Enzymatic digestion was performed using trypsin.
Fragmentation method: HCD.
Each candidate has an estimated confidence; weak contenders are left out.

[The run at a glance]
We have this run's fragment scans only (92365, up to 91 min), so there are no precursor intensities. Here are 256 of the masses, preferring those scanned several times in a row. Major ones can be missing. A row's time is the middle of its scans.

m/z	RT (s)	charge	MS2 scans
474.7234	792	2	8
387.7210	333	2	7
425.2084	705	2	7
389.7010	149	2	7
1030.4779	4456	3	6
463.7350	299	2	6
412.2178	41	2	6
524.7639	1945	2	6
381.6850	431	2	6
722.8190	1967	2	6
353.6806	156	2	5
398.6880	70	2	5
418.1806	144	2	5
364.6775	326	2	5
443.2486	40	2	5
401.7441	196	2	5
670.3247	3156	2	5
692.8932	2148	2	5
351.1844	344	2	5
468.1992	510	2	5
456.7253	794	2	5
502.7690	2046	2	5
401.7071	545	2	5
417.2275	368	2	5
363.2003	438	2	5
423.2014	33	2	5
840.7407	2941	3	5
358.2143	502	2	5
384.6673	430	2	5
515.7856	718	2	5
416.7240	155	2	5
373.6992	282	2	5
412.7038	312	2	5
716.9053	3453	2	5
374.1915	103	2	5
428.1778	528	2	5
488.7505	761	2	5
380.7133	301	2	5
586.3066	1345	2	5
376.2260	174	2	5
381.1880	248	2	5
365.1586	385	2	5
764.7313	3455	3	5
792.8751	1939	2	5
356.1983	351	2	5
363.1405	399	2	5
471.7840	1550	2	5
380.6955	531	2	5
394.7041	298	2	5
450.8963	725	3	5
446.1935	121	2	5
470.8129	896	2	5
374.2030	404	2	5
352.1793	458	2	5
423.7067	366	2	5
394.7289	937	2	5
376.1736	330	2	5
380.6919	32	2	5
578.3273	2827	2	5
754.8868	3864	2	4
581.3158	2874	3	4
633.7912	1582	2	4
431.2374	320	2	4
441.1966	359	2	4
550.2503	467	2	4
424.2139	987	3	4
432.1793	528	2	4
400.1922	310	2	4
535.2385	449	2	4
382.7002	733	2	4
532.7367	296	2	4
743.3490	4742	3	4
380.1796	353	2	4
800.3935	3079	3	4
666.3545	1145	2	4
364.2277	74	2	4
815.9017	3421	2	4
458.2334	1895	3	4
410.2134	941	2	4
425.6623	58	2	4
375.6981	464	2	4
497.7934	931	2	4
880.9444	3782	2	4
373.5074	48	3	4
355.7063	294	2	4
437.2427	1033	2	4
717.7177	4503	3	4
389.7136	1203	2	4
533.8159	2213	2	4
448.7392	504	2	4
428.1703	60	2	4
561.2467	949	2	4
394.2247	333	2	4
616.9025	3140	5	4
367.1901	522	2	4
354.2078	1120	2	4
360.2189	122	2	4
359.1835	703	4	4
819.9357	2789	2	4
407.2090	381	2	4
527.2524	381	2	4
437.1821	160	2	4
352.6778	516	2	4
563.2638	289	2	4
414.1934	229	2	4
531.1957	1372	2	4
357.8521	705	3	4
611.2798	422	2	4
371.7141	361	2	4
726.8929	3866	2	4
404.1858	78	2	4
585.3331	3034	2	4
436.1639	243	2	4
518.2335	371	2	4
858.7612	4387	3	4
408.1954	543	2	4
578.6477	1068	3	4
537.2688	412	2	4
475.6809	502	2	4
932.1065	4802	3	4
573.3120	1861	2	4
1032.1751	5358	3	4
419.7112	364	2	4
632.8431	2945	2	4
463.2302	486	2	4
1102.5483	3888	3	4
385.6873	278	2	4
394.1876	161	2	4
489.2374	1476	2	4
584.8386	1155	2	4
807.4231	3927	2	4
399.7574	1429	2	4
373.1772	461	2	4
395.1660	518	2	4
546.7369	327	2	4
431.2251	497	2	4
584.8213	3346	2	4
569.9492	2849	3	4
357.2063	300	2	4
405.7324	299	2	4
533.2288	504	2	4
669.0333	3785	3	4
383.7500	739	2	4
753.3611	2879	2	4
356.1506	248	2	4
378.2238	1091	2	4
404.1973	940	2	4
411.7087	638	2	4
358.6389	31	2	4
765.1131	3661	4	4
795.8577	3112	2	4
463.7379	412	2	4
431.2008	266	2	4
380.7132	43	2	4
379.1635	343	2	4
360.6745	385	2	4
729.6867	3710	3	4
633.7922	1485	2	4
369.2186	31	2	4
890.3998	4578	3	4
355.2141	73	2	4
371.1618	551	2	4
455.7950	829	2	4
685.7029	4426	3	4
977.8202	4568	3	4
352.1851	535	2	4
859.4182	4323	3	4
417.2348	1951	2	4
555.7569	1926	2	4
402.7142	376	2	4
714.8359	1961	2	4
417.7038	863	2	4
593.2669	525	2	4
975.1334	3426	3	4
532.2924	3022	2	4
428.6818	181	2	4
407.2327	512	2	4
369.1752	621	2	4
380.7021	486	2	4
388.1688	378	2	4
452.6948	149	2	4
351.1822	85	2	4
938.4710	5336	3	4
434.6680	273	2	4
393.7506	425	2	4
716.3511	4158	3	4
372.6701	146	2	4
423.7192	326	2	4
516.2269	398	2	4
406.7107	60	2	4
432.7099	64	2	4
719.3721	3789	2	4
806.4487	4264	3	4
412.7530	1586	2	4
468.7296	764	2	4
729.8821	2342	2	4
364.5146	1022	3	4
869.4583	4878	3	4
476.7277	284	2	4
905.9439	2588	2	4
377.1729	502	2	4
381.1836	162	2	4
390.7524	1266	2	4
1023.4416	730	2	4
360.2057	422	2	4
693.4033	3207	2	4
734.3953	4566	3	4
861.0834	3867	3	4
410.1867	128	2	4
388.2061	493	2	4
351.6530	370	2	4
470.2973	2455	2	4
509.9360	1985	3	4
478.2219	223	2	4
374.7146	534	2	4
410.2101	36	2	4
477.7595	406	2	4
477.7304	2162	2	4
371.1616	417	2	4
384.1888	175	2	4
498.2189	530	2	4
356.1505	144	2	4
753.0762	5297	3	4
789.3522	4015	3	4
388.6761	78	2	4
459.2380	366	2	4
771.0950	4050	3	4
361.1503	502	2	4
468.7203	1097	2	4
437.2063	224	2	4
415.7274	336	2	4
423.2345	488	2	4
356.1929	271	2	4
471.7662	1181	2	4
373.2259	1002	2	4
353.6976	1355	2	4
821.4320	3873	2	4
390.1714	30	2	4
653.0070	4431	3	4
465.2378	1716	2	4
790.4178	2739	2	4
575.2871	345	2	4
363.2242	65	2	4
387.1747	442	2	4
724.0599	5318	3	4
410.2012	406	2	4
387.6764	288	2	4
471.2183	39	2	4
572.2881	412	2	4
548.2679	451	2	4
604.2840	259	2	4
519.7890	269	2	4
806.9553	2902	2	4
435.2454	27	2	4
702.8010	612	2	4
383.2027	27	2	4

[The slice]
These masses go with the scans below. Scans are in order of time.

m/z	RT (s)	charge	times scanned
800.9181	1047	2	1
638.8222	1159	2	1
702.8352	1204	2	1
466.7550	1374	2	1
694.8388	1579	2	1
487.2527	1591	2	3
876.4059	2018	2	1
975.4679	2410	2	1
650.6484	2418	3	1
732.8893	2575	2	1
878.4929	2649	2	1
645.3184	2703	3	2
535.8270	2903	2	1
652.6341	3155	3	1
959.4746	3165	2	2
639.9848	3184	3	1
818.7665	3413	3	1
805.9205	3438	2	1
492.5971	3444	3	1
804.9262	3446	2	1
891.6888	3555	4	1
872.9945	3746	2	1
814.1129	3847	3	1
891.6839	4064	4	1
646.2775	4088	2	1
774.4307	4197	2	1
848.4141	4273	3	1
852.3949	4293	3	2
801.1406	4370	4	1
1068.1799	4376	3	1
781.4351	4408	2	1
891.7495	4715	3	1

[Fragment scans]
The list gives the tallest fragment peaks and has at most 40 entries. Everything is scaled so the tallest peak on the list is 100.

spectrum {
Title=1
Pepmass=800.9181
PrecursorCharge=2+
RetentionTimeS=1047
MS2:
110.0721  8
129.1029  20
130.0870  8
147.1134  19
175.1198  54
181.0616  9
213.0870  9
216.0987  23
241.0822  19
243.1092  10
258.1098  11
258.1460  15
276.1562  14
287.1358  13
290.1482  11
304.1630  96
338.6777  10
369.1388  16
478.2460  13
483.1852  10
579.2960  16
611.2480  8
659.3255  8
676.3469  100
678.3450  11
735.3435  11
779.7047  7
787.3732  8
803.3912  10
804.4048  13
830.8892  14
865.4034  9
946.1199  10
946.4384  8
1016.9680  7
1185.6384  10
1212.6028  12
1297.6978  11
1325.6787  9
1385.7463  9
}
Peak identities: 129.1029: y1-H2O; 130.0870: y1-NH3; 147.1134: y1; 216.0987: b2; 258.1460: y2-H2O; 276.1562: y2; 287.1358: b3; 1212.6028: b12; 1297.6978: a13; 1325.6787: b13; 1385.7463: y13
Likeliest peptide: SQAESSGRPQIAIEK (probable)

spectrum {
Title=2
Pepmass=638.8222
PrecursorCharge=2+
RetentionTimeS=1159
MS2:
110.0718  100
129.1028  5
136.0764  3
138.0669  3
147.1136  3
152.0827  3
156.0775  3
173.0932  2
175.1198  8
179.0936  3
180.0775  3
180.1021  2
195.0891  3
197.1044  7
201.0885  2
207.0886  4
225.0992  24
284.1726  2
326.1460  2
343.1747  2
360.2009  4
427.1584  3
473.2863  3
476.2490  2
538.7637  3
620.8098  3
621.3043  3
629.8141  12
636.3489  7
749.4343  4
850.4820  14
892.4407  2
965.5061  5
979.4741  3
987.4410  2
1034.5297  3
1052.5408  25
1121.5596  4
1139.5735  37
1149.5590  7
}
Peak identities: 110.0718: imm. H; 136.0764: imm. Y; 175.1198: y1; 197.1044: a2; 207.0886: b2-H2O; 225.0992: b2; 343.1747: y3-NH3; 360.2009: y3; 427.1584: b4; 473.2863: y4; 629.8141: precursor-H2O^2+; 636.3489: y5; 749.4343: y6; 850.4820: y7; 965.5061: y8; 1034.5297: y9-H2O; 1052.5408: y9; 1121.5596: y10-H2O; 1139.5735: y10
Likeliest peptide: HSSDTLYLGQR (probable)

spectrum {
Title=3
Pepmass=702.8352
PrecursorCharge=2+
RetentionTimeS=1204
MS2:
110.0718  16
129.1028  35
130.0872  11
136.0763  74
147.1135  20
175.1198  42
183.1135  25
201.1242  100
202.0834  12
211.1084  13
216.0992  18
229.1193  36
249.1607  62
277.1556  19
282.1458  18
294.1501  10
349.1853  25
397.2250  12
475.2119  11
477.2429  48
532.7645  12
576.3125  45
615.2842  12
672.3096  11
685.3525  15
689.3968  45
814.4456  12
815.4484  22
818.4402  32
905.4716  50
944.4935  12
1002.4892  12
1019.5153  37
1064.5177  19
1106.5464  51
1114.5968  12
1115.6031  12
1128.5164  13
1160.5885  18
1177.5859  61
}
Peak identities: 110.0718: imm. H; 129.1028: y1-H2O; 130.0872: y1-NH3; 136.0763: imm. Y; 147.1135: y1; 249.1607: a2; 277.1556: b2; 294.1501: y2; 615.2842: y5; 1064.5177: y10-CH4SO; 1128.5164: y10
Likeliest peptide: YIYGGHVSAYM(ox)K (probable)

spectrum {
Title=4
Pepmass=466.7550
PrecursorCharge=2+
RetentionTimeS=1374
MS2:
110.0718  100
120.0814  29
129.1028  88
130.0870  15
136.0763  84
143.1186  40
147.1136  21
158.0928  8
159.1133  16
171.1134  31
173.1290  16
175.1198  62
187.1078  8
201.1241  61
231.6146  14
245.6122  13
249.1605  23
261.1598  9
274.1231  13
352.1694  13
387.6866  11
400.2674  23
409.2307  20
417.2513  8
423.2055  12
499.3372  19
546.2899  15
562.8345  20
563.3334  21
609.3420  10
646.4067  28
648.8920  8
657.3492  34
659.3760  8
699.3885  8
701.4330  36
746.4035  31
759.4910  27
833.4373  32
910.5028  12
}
Peak identities: 158.0928: y1-NH3; 159.1133: a2; 175.1198: y1; 187.1078: b2; 417.2513: y3; 546.2899: y4; 659.3760: y5; 746.4035: y6; 833.4373: y7
Likeliest peptide: VSSLEIER (confident)

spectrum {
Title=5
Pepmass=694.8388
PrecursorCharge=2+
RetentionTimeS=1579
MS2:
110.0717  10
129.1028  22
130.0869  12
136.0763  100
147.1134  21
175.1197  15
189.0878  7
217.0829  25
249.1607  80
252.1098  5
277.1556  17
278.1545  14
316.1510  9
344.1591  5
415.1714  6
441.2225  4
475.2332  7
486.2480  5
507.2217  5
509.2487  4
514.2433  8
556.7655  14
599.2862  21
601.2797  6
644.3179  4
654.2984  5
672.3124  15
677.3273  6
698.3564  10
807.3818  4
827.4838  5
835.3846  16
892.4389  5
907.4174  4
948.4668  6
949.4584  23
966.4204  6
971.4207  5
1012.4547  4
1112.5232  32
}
Relative to scan 3, the neutral mass is about 15.99 Da lighter. The peaks in common include scan 3's b2 and y1. Shifted by that mass: that scan's y2 to 278.1545, y5 to 599.2862, y10 to 1112.5232.
Peak identities: 110.0717: imm. H; 129.1028: y1-H2O; 130.0869: y1-NH3; 136.0763: imm. Y; 147.1134: y1; 249.1607: a2; 252.1098: int. GGH; 277.1556: b2; 278.1545: y2; 415.1714: int. YGGH; 441.2225: y3; 475.2332: y9^2+; 556.7655: y10^2+; 599.2862: y5; 698.3564: y6; 892.4389: y8; 948.4668: b9; 949.4584: y9; 1112.5232: y10
Likeliest peptide: YIYGGHVSAYMK (confident)

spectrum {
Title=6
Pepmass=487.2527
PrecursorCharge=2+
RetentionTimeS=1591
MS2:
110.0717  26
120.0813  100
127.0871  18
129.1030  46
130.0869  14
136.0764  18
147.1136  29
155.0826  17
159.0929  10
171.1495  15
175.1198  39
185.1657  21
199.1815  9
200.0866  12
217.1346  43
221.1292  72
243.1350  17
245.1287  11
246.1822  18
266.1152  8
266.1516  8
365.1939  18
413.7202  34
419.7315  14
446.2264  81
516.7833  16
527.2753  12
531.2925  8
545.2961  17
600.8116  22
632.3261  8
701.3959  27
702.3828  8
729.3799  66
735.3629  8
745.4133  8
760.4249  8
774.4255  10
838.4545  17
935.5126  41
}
Peak identities: 120.0813: imm. F; 129.1030: y1-H2O; 130.0869: y1-NH3; 147.1136: y1; 217.1346: a2; 245.1287: b2; 365.1939: y7^2+; 413.7202: y8^2+; 446.2264: y4; 545.2961: y5; 632.3261: y6; 729.3799: y7
Likeliest peptide: FPPSVPSDK (confident)

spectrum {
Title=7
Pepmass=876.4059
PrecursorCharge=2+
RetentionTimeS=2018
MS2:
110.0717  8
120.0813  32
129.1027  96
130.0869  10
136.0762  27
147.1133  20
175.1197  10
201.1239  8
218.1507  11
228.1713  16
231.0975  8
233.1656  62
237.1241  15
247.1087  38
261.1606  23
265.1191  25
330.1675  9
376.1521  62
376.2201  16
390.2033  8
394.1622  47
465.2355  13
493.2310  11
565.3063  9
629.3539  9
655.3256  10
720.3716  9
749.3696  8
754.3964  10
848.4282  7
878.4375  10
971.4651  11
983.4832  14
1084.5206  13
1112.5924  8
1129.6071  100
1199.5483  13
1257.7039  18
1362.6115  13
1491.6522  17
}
Peak identities: 120.0813: imm. F; 129.1027: y1-H2O; 130.0869: y1-NH3; 136.0762: imm. Y; 147.1133: y1; 233.1656: a2; 261.1606: b2; 390.2033: b3; 749.3696: y6; 1084.5206: y9; 1199.5483: y10; 1362.6115: y11; 1491.6522: y12
Likeliest peptide: FIEYDTSFSEEEKK (confident)

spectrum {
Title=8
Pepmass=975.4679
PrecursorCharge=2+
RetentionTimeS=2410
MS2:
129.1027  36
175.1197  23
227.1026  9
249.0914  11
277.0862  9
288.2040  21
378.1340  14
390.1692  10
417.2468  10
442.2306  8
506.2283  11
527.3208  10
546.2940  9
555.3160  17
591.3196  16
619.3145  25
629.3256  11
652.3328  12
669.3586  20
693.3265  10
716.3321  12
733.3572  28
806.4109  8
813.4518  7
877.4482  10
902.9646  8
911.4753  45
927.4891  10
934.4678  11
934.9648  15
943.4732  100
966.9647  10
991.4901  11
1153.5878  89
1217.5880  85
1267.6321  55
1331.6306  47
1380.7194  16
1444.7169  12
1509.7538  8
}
Peak identities: 175.1197: y1; 288.2040: y2; 378.1340: int. TM(ox)E; 390.1692: int. M(ox)EI; 417.2468: y3; 442.2306: b4-CH4SO; 506.2283: b4; 546.2940: y4; 555.3160: b5-CH4SO; 591.3196: a5; 619.3145: b5; 629.3256: y5-CH4SO; 669.3586: b6-CH4SO; 693.3265: y5; 716.3321: b6-NH3; 733.3572: b6; 806.4109: y6; 813.4518: y7-CH4SO; 877.4482: y7; 927.4891: y8-CH4SO; 943.4732: precursor-CH4SO^2+; 966.9647: precursor-NH3^2+; 991.4901: y8; 1153.5878: y10-CH4SO; 1217.5880: y10; 1267.6321: y11-CH4SO; 1331.6306: y11; 1380.7194: y12-CH4SO; 1444.7169: y12; 1509.7538: y13-CH4SO
Likeliest peptide: KTM(ox)EINPENAIM(ox)EELR (confident)

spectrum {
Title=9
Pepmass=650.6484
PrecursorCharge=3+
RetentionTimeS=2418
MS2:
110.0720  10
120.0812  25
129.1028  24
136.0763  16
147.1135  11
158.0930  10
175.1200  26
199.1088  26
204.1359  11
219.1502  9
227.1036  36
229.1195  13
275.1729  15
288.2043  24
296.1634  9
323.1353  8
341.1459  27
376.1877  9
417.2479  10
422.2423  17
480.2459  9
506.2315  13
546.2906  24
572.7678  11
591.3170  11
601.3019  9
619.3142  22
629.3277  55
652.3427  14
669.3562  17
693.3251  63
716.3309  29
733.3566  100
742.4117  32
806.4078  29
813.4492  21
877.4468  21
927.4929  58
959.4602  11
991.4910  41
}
The same neutral mass as scan 8, at another charge and at about the same time. The peaks in common include scan 8's y1, y2, y3, y4, y5, y6, y7 and y8.
Peak identities: 158.0930: y1-NH3; 175.1200: y1; 199.1088: int. PE-CO; 227.1036: int. PE; 288.2043: y2; 323.1353: int. NPE-H2O; 341.1459: int. NPE; 417.2479: y3; 506.2315: b4; 546.2906: y4; 572.7678: b10^2+; 591.3170: a5; 601.3019: b5-H2O; 619.3142: b5; 629.3277: y5-CH4SO; 669.3562: b6-CH4SO; 693.3251: y5; 716.3309: b6-NH3; 733.3566: b6; 742.4117: y6-CH4SO; 806.4078: y6; 813.4492: y7-CH4SO; 877.4468: y7; 927.4929: y8-CH4SO; 959.4602: b8; 991.4910: y8
Likeliest peptide: KTM(ox)EINPENAIM(ox)EELR (confident)

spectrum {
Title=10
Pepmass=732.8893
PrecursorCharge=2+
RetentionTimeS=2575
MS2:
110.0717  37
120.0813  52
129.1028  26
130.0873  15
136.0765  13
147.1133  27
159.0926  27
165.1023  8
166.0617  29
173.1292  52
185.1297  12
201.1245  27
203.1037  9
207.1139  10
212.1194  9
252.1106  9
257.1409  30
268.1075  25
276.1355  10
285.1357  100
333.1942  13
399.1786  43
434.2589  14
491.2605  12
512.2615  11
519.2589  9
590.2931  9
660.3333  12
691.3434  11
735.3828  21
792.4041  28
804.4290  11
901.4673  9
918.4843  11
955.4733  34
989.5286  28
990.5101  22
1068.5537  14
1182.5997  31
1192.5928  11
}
Peak identities: 120.0813: imm. F; 129.1028: y1-H2O; 130.0873: y1-NH3; 147.1133: y1; 173.1292: a2; 201.1245: b2; 434.2589: y4; 901.4673: y8-NH3; 918.4843: y8; 989.5286: y9
Likeliest peptide: LSFQAQQDISSLK (probable)
Probable second peptide in the scan: FHNIYGPFGTWK (2+), giving 285.1357: b2; 333.1942: y2; 399.1786: b3; 491.2605: y4; 512.2615: b4; 735.3828: y6; 792.4041: y7; 955.4733: y8; 1068.5537: y9; 1182.5997: y10

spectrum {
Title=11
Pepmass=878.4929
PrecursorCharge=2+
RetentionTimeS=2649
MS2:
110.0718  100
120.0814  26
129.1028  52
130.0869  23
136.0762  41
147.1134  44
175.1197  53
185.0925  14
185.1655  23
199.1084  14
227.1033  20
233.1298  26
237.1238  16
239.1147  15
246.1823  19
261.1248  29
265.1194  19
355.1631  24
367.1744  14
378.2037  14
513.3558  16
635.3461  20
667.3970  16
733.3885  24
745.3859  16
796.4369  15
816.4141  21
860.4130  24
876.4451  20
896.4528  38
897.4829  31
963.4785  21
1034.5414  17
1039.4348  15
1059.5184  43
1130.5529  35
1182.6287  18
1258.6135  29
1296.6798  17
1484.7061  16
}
Peak identities: 129.1028: y1-H2O; 130.0869: y1-NH3; 147.1134: y1; 246.1823: y2; 796.4369: b15-H2O^2+; 1182.6287: b11; 1296.6798: b12
Likeliest peptide: VDQLRPMATGLNLTVK (probable)

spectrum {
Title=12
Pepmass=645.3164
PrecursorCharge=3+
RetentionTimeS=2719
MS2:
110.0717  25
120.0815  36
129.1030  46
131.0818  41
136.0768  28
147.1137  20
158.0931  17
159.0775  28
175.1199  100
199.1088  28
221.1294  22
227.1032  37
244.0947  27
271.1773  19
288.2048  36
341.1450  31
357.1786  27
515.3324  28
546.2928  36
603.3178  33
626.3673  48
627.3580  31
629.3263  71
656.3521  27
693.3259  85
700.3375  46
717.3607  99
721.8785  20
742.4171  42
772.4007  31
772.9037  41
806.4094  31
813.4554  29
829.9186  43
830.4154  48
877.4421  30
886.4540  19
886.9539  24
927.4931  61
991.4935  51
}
Relative to scan 8, the neutral mass is about 15.99 Da lighter. Recurring here: that scan's y1, y2, y4, y5, y6, y7 and y8. Moved by the same mass: that scan's b5 to 603.3178, b6 to 717.3607.
Peak identities: 158.0931: y1-NH3; 175.1199: y1; 271.1773: y2-NH3; 288.2048: y2; 341.1450: int. NPE; 357.1786: int. EIN; 546.2928: y4; 603.3178: b5; 629.3263: y5-CH4SO; 693.3259: y5; 700.3375: b6-NH3; 717.3607: b6; 742.4171: y6-CH4SO; 806.4094: y6; 877.4421: y7; 927.4931: y8-CH4SO; 991.4935: y8
Likeliest peptide: KTMEINPENAIM(ox)EELR (confident)

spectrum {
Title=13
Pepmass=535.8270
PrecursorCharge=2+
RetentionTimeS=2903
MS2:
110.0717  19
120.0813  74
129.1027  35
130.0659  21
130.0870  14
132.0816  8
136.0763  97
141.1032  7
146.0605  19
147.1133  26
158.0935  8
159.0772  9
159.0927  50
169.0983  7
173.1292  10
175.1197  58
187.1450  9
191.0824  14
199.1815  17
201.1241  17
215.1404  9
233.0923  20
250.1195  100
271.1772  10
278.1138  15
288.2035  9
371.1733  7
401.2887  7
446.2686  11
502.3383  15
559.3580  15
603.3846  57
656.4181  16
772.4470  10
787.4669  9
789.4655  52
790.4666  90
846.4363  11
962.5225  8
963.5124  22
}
Peak identities: -
Likeliest peptide: no peptide assigned

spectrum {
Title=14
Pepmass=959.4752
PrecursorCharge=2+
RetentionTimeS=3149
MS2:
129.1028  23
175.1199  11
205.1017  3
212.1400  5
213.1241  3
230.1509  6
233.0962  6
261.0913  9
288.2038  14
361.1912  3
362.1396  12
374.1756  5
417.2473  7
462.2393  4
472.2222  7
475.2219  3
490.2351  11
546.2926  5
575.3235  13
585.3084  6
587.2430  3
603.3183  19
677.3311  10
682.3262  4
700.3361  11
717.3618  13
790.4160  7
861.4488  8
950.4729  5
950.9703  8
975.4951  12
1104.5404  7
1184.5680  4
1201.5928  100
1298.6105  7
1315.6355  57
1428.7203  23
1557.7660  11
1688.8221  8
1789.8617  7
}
Compared with scan 12, this peptide measures about 15.99 Da lighter. Shared peaks include scan 12's b5, b6, y1, y2 and y4. Moved by the same mass: scan 12's y5 to 677.3311, y6 to 790.4160, y7 to 861.4488, y8 to 975.4951.
Peak identities: 175.1199: y1; 205.1017: int. TM-CO; 212.1400: b2-H2O; 213.1241: b2-NH3; 230.1509: b2; 233.0962: int. TM; 261.0913: int. ME; 288.2038: y2; 361.1912: b3; 362.1396: int. TME; 374.1756: int. MEI; 417.2473: y3; 462.2393: a4; 475.2219: int. TMEI; 490.2351: b4; 546.2926: y4; 575.3235: a5; 585.3084: b5-H2O; 603.3183: b5; 677.3311: y5; 700.3361: b6-NH3; 717.3618: b6; 790.4160: y6; 861.4488: y7; 950.4729: precursor-H2O^2+; 950.9703: precursor-NH3^2+; 975.4951: y8; 1104.5404: y9; 1184.5680: y10-NH3; 1201.5928: y10; 1298.6105: y11-NH3; 1315.6355: y11; 1428.7203: y12; 1557.7660: y13; 1789.8617: y15
Likeliest peptide: KTMEINPENAIMEELR (confident)

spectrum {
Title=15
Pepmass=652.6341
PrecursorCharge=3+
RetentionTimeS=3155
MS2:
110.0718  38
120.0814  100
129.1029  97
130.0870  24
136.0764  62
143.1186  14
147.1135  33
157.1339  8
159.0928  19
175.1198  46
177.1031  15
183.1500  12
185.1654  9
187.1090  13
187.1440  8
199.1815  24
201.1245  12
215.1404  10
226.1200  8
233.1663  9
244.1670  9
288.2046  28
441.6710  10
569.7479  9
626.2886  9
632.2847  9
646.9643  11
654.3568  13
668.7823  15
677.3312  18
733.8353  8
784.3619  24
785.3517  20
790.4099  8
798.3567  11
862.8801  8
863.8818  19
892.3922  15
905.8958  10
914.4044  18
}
Compared with scan 14, the neutral mass is about 37.94 Da heavier. Shared peaks include scan 14's y1, y2, y5 and y6.
Peak identities: 175.1198: y1; 288.2046: y2; 646.9643: precursor-NH3^3+; 668.7823: y11-NH3^2+; 677.3312: y5; 733.8353: y12^2+; 790.4099: y6; 798.3567: y13^2+; 863.8818: y14^2+; 905.8958: y15-NH3^2+; 914.4044: y15^2+
Likeliest peptide: KTMEINPENAIMEELR plus a calcium ion in place of two protons (+37.947 Da), site not determined (probable)

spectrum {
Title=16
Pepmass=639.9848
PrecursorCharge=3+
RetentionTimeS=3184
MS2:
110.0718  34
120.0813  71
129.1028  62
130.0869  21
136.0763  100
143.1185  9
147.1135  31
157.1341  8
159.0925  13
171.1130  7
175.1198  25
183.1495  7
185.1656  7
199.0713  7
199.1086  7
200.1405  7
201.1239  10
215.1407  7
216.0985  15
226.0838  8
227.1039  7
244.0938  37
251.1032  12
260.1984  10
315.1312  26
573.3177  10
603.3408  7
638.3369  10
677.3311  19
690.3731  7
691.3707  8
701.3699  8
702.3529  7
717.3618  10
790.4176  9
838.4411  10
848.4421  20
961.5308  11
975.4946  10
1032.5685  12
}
The same neutral mass as scan 14, in a different charge state. Shared peaks include that scan's b6, y1, y5, y6 and y8.
Peak identities: 175.1198: y1; 677.3311: y5; 717.3618: b6; 790.4176: y6; 975.4946: y8
Likeliest peptide: KTMEINPENAIMEELR (probable)

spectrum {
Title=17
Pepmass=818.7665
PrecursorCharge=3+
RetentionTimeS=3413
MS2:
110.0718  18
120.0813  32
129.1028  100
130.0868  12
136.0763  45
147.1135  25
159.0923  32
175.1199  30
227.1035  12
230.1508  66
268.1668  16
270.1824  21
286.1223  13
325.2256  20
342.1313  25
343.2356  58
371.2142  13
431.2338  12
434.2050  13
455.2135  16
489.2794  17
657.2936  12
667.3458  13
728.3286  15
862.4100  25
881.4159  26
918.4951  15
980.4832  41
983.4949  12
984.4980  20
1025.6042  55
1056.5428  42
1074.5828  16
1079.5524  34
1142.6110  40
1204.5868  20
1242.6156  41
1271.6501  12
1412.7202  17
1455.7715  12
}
Peak identities: 129.1028: y1-H2O; 130.0868: y1-NH3; 147.1135: y1; 230.1508: b2; 325.2256: b3-H2O; 342.1313: int. PDE; 343.2356: b3; 455.2135: int. IPDE; 657.2936: int. PDEIMA; 1056.5428: y19^2+; 1142.6110: y10; 1271.6501: y11; 1455.7715: y13
Likeliest peptide: TKIPDEIMAALEPIKDNEEAVK (probable)

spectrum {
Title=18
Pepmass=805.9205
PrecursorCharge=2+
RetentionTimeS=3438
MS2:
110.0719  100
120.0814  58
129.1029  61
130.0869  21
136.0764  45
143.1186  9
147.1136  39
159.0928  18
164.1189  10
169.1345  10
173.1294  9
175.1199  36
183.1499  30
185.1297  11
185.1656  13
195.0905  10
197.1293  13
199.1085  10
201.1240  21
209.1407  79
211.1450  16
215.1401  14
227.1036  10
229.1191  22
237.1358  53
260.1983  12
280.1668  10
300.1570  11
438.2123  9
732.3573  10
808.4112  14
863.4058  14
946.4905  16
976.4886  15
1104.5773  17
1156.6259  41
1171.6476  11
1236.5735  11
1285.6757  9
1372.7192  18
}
Peak identities: 110.0719: imm. H; 129.1029: y1-H2O; 130.0869: y1-NH3; 147.1136: y1; 209.1407: a2; 237.1358: b2; 260.1983: y2; 438.2123: b4; 863.4058: b8; 976.4886: b9; 1171.6476: y10; 1236.5735: b11; 1372.7192: y12
Likeliest peptide: HVSNPNDVLMELIK as its M+2 isotope (probable)

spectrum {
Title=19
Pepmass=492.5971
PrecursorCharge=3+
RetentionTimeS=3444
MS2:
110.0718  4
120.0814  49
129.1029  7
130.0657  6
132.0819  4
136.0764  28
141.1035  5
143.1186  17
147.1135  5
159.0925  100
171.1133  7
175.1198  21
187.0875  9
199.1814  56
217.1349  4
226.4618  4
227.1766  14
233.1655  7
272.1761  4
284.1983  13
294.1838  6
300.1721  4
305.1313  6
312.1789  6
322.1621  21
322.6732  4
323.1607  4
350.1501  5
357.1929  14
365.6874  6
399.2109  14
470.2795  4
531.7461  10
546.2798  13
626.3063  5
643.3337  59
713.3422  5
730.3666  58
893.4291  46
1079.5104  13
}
Peak identities: 110.0718: imm. H; 120.0814: imm. F; 136.0764: imm. Y; 143.1186: int. LG-CO; 159.0925: imm. W; 171.1133: int. LG; 175.1198: y1; 199.1814: a2; 227.1766: b2; 272.1761: int. LW-CO; 284.1983: b3; 300.1721: int. LW; 312.1789: y2; 350.1501: int. WY; 357.1929: int. GLW; 365.6874: y6^2+; 399.2109: y3; 470.2795: int. LGLW; 531.7461: y8-NH3^2+; 546.2798: y4; 626.3063: y5-NH3; 643.3337: y5; 713.3422: y6-NH3; 730.3666: y6; 893.4291: y7; 1079.5104: y8
Likeliest peptide: LLGLWYSPFSHR (confident)

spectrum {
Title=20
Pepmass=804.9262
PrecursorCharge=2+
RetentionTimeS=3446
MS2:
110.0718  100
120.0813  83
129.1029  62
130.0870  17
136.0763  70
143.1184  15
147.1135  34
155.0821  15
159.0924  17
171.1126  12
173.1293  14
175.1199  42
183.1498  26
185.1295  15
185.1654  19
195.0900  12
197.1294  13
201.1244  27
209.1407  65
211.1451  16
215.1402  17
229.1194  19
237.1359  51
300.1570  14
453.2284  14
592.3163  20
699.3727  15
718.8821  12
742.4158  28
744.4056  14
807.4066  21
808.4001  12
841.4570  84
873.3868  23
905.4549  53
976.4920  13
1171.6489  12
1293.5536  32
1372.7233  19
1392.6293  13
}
Peak identities: 110.0718: imm. H; 129.1029: y1-H2O; 130.0870: y1-NH3; 147.1135: y1; 209.1407: a2; 237.1359: b2; 976.4920: b9; 1171.6489: y10; 1372.7233: y12
Likeliest peptide: HVSNPNDVLMELIK (probable)

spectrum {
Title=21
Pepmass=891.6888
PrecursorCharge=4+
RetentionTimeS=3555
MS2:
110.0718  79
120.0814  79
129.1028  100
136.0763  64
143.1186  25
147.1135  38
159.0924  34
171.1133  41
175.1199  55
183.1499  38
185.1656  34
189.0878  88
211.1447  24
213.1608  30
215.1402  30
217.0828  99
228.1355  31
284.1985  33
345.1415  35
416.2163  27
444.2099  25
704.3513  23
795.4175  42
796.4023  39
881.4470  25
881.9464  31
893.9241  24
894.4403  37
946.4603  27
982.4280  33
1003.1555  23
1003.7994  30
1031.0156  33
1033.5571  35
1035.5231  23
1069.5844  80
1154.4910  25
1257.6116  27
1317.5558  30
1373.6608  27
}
Peak identities: 110.0718: imm. H; 120.0814: imm. F; 136.0763: imm. Y; 143.1186: int. IG-CO; 171.1133: int. IG; 175.1199: y1; 183.1499: int. PI-CO; 185.1656: int. VI-CO; 189.0878: a2; 211.1447: int. PI; 213.1608: int. VI; 217.0828: b2; 228.1355: int. AGV; 284.1985: int. IGL; 345.1415: b4; 416.2163: a5; 444.2099: b5; 795.4175: y14^2+; 1003.1555: y27^3+; 1031.0156: y19^2+; 1069.5844: y9
Likeliest peptide: SEAGVIYVMTHDSIGLGEDGPTHQPIEHLASFR (probable)

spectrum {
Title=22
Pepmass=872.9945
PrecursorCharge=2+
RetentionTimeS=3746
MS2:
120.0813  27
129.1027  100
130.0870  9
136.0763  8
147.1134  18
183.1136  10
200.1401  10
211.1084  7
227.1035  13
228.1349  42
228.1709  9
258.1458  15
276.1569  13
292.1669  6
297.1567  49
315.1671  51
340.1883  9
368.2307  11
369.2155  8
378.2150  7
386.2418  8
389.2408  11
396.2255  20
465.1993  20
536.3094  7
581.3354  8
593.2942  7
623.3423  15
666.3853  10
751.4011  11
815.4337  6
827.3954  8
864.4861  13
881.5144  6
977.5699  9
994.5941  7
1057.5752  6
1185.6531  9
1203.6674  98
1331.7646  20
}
Peak identities: 120.0813: imm. F; 129.1027: y1-H2O; 130.0870: y1-NH3; 147.1134: y1; 200.1401: a2; 211.1084: b2-NH3; 227.1035: int. PE; 228.1349: b2; 228.1709: int. VK; 258.1458: y2-H2O; 276.1569: y2; 297.1567: b3-H2O; 315.1671: b3; 340.1883: int. PEL; 389.2408: y3; 396.2255: b4-H2O; 536.3094: y4; 581.3354: int. PELLQ; 623.3423: y5; 666.3853: y11^2+; 751.4011: y6; 864.4861: y7; 881.5144: b8; 977.5699: y8; 994.5941: b9; 1185.6531: y10-H2O; 1203.6674: y10; 1331.7646: y11
Likeliest peptide: LNSVKPELLQSFLEK (confident)

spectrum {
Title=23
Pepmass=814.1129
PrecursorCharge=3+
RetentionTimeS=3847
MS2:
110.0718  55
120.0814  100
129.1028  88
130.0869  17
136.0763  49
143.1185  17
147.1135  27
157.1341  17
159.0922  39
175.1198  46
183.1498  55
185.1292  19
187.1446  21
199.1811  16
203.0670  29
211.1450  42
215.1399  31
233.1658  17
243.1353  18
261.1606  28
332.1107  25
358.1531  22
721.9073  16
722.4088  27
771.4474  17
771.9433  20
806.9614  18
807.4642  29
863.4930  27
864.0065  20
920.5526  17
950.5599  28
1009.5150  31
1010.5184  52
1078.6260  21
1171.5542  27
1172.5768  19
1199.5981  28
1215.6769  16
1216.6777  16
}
Peak identities: 136.0763: imm. Y; 157.1341: a2; 175.1198: y1; 185.1292: b2
Likeliest peptide: ALLEVETQVPLQQQQLLYNGR (possible)

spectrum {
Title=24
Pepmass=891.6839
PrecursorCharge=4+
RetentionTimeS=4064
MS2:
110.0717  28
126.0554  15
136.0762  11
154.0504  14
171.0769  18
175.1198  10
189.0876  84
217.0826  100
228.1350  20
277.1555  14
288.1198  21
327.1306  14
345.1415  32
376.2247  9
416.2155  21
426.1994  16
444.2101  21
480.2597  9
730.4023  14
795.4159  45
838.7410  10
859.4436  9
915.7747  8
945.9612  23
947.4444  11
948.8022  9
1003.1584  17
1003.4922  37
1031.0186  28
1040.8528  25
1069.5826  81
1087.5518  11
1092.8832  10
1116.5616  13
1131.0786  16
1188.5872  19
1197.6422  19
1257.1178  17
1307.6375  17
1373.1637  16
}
The same precursor as scan 21, but 8 min later. Recurring here: scan 21's b2, b4, b5, y1, y9, y14^2+, y19^2+ and y27^3+.
Peak identities: 110.0717: imm. H; 136.0762: imm. Y; 175.1198: y1; 189.0876: a2; 217.0826: b2; 228.1350: int. AGV; 277.1555: int. IY; 288.1198: b3; 327.1306: b4-H2O; 345.1415: b4; 376.2247: int. VIY; 416.2155: a5; 426.1994: b5-H2O; 444.2101: b5; 480.2597: y4; 730.4023: y6; 795.4159: y14^2+; 859.4436: y7; 915.7747: y25^3+; 945.9612: y17^2+; 948.8022: y26^3+; 1003.1584: y27^3+; 1003.4922: y27^3+ isotope; 1031.0186: y19^2+; 1040.8528: y28^3+; 1069.5826: y9; 1087.5518: y20^2+; 1092.8832: y30^3+; 1116.5616: y31^3+; 1131.0786: y21^2+; 1188.5872: b11; 1197.6422: y10; 1257.1178: y23^2+; 1307.6375: y24^2+; 1373.1637: y25^2+
Likeliest peptide: SEAGVIYVMTHDSIGLGEDGPTHQPIEHLASFR (confident)

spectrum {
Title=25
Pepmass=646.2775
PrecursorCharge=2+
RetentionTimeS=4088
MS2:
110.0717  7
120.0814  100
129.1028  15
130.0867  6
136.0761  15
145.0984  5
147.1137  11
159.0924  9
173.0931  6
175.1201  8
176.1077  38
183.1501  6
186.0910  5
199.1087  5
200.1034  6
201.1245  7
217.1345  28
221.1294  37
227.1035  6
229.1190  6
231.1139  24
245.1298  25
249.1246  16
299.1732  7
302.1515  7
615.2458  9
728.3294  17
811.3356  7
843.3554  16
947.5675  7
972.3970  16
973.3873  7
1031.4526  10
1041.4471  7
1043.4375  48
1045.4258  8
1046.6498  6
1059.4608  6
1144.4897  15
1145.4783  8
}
Peak identities: -
Likeliest peptide: no peptide assigned

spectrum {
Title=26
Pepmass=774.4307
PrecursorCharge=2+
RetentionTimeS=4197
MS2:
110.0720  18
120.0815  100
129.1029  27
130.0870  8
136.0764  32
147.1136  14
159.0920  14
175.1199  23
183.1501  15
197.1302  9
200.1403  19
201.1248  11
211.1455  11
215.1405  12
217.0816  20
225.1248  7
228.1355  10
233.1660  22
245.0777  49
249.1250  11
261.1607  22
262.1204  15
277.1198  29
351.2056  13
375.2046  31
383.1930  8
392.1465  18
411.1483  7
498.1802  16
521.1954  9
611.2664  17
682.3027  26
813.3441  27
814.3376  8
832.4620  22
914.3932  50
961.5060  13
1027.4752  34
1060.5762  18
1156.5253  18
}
Peak identities: 120.0815: imm. F; 129.1029: y1-H2O; 130.0870: y1-NH3; 147.1136: y1; 233.1660: a2; 261.1607: b2; 351.2056: y3; 375.2046: b3; 383.1930: int. PDVA; 832.4620: y8; 961.5060: y9; 1060.5762: y10
Likeliest peptide: LFNIVEPDVAVFGK (confident)

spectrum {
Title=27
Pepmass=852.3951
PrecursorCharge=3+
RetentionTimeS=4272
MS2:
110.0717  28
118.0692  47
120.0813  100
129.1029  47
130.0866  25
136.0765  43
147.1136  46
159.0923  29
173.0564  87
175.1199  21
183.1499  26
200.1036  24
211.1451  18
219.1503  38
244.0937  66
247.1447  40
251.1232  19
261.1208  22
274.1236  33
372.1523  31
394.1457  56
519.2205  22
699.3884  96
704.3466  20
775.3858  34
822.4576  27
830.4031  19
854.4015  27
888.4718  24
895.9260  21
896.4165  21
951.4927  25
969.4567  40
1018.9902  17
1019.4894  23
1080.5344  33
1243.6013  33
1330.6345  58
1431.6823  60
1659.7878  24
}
Peak identities: 120.0813: imm. F; 129.1029: y1-H2O; 130.0866: y1-NH3; 136.0765: imm. Y; 147.1136: y1; 173.0564: b2; 200.1036: int. AQ; 219.1503: int. FV-CO; 244.0937: b3; 247.1447: int. FV; 372.1523: b4; 394.1457: int. FMD; 519.2205: b5; 822.4576: y6; 830.4031: y13^2+; 895.9260: y14^2+; 951.4927: y7; 969.4567: y15^2+; 1018.9902: y16^2+; 1019.4894: y16^2+ isotope; 1080.5344: y8; 1243.6013: y9; 1330.6345: y10; 1431.6823: y11; 1659.7878: y13
Likeliest peptide: DGAQFVFMDLTSYEEYRLNEK (confident)

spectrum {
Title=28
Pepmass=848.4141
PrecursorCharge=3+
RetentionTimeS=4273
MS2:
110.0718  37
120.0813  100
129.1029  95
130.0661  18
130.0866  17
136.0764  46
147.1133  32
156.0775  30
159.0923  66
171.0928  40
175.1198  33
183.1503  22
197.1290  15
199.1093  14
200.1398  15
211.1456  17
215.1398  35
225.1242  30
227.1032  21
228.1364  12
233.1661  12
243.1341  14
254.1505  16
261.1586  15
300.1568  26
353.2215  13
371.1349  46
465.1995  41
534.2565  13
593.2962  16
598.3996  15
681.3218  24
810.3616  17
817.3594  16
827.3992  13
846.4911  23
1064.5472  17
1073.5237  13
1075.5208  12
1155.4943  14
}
Peak identities: -
Likeliest peptide: unknown

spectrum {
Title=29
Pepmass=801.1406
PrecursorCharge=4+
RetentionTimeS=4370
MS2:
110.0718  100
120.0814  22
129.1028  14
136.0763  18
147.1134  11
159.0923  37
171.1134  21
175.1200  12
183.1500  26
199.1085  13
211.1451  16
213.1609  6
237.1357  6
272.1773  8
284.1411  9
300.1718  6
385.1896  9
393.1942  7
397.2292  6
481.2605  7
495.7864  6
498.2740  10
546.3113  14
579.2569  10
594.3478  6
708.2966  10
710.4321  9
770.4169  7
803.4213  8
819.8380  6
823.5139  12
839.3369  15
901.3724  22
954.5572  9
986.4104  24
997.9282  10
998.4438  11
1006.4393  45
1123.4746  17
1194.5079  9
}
Peak identities: 110.0718: imm. H; 120.0814: imm. F; 136.0763: imm. Y; 159.0923: imm. W; 171.1134: a2; 175.1200: y1; 183.1500: int. PI-CO; 199.1085: b2; 211.1451: int. PI; 213.1609: int. IV; 237.1357: int. HV; 272.1773: int. WL-CO; 284.1411: int. PW; 300.1718: int. WL; 385.1896: b3; 393.1942: y3; 481.2605: int. VLMH; 498.2740: b4; 546.3113: b9^2+; 579.2569: y5; 708.2966: y6; 710.4321: b6; 819.8380: y14^2+; 823.5139: b7; 839.3369: y7; 901.3724: y15^2+; 954.5572: b8; 986.4104: y8; 997.9282: y17-NH3^2+; 1006.4393: y17^2+; 1123.4746: y9; 1194.5079: y10
Likeliest peptide: TPWLIVLMHVPIYNSNEAHFMEGESMR (confident)

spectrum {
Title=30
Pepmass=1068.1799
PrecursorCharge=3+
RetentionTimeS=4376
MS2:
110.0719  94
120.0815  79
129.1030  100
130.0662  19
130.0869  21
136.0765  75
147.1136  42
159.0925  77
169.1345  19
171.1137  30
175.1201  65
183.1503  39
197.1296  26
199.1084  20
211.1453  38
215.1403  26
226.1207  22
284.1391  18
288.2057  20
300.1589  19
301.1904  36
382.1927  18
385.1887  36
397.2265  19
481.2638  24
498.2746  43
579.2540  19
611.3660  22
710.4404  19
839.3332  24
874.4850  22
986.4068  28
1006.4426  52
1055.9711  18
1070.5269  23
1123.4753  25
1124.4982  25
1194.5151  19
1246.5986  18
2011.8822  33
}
Peak identities: 110.0719: imm. H; 120.0815: imm. F; 136.0765: imm. Y; 159.0925: imm. W; 169.1345: int. VP-CO; 171.1137: a2; 175.1201: y1; 183.1503: int. PI-CO; 197.1296: int. VP; 199.1084: b2; 211.1453: int. PI; 284.1391: int. PW; 382.1927: int. LMH; 385.1887: b3; 397.2265: int. PWL; 481.2638: int. VLMH; 498.2746: b4; 579.2540: y5; 611.3660: b5; 710.4404: b6; 839.3332: y7; 874.4850: b15-NH3^2+; 986.4068: y8; 1006.4426: y17^2+; 1055.9711: y18^2+; 1123.4753: y9; 1124.4982: y19^2+; 1194.5151: y10; 2011.8822: y17
Likeliest peptide: TPWLIVLMHVPIYNSNEAHFMEGESMR as its M+1 isotope (confident)

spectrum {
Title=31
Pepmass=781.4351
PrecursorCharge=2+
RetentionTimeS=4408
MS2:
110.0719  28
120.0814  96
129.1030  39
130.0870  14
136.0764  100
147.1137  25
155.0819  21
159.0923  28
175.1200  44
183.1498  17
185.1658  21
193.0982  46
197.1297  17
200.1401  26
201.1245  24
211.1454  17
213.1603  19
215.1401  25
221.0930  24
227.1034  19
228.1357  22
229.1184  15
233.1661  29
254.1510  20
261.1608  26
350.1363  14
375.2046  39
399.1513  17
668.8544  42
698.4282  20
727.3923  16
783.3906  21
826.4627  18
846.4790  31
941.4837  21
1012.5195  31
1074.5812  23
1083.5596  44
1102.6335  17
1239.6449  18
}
Peak identities: -
Likeliest peptide: unidentified

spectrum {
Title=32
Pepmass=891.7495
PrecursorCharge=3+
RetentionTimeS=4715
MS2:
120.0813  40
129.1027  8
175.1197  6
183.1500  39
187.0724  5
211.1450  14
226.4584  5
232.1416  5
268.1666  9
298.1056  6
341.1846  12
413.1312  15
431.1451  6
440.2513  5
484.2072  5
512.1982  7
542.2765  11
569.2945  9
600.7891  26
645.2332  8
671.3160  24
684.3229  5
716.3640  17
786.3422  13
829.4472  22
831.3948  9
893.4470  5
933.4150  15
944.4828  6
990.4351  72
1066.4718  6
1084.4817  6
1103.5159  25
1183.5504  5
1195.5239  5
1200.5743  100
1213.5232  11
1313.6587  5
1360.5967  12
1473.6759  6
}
Peak identities: 120.0813: imm. F; 175.1197: y1; 183.1500: int. LP-CO; 187.0724: b2; 211.1450: int. LP; 232.1416: y2; 268.1666: int. PLG; 298.1056: b3-H2O; 341.1846: int. PDK; 413.1312: b4-H2O; 431.1451: b4; 440.2513: int. PDKV; 484.2072: b9-H2O^2+; 512.1982: b5-H2O; 542.2765: y4; 569.2945: int. PDKVE; 600.7891: y10^2+; 645.2332: b6; 671.3160: y5; 716.3640: int. PDKVEF; 786.3422: y6; 933.4150: y7; 990.4351: y8; 1084.4817: b10; 1103.5159: y9; 1183.5504: y10-NH3; 1195.5239: b11-H2O; 1200.5743: y10; 1213.5232: b11; 1313.6587: y11; 1360.5967: b12; 1473.6759: b13
Likeliest peptide: EGEDVDPDKVEFLPLGFDEFYGR (confident)

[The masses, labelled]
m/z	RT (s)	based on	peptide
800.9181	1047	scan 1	SQAESSGRPQIAIEK
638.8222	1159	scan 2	HSSDTLYLGQR
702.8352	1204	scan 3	YIYGGHVSAYM(ox)K
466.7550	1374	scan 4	VSSLEIER
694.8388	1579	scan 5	YIYGGHVSAYMK
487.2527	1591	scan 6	FPPSVPSDK
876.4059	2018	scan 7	FIEYDTSFSEEEKK
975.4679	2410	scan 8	KTM(ox)EINPENAIM(ox)EELR
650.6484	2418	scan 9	KTM(ox)EINPENAIM(ox)EELR
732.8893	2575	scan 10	LSFQAQQDISSLK
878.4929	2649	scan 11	VDQLRPMATGLNLTVK
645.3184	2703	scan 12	KTMEINPENAIM(ox)EELR
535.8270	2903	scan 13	unassigned
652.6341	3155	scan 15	KTMEINPENAIMEELR plus a calcium ion in place of two protons (+37.947 Da), site not determined
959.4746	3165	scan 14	KTMEINPENAIMEELR
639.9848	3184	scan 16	KTMEINPENAIMEELR
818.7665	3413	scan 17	TKIPDEIMAALEPIKDNEEAVK
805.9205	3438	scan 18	HVSNPNDVLMELIK as its M+2 isotope
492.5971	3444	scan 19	LLGLWYSPFSHR
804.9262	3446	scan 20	HVSNPNDVLMELIK
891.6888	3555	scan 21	SEAGVIYVMTHDSIGLGEDGPTHQPIEHLASFR
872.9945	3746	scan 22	LNSVKPELLQSFLEK
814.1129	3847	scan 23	ALLEVETQVPLQQQQLLYNGR (only a guess)
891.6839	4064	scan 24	SEAGVIYVMTHDSIGLGEDGPTHQPIEHLASFR
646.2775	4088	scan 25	unassigned
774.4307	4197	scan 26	LFNIVEPDVAVFGK
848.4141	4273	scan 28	unassigned
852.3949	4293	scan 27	DGAQFVFMDLTSYEEYRLNEK
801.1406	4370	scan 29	TPWLIVLMHVPIYNSNEAHFMEGESMR
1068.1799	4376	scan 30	TPWLIVLMHVPIYNSNEAHFMEGESMR as its M+1 isotope
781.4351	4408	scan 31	unassigned
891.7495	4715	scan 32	EGEDVDPDKVEFLPLGFDEFYGR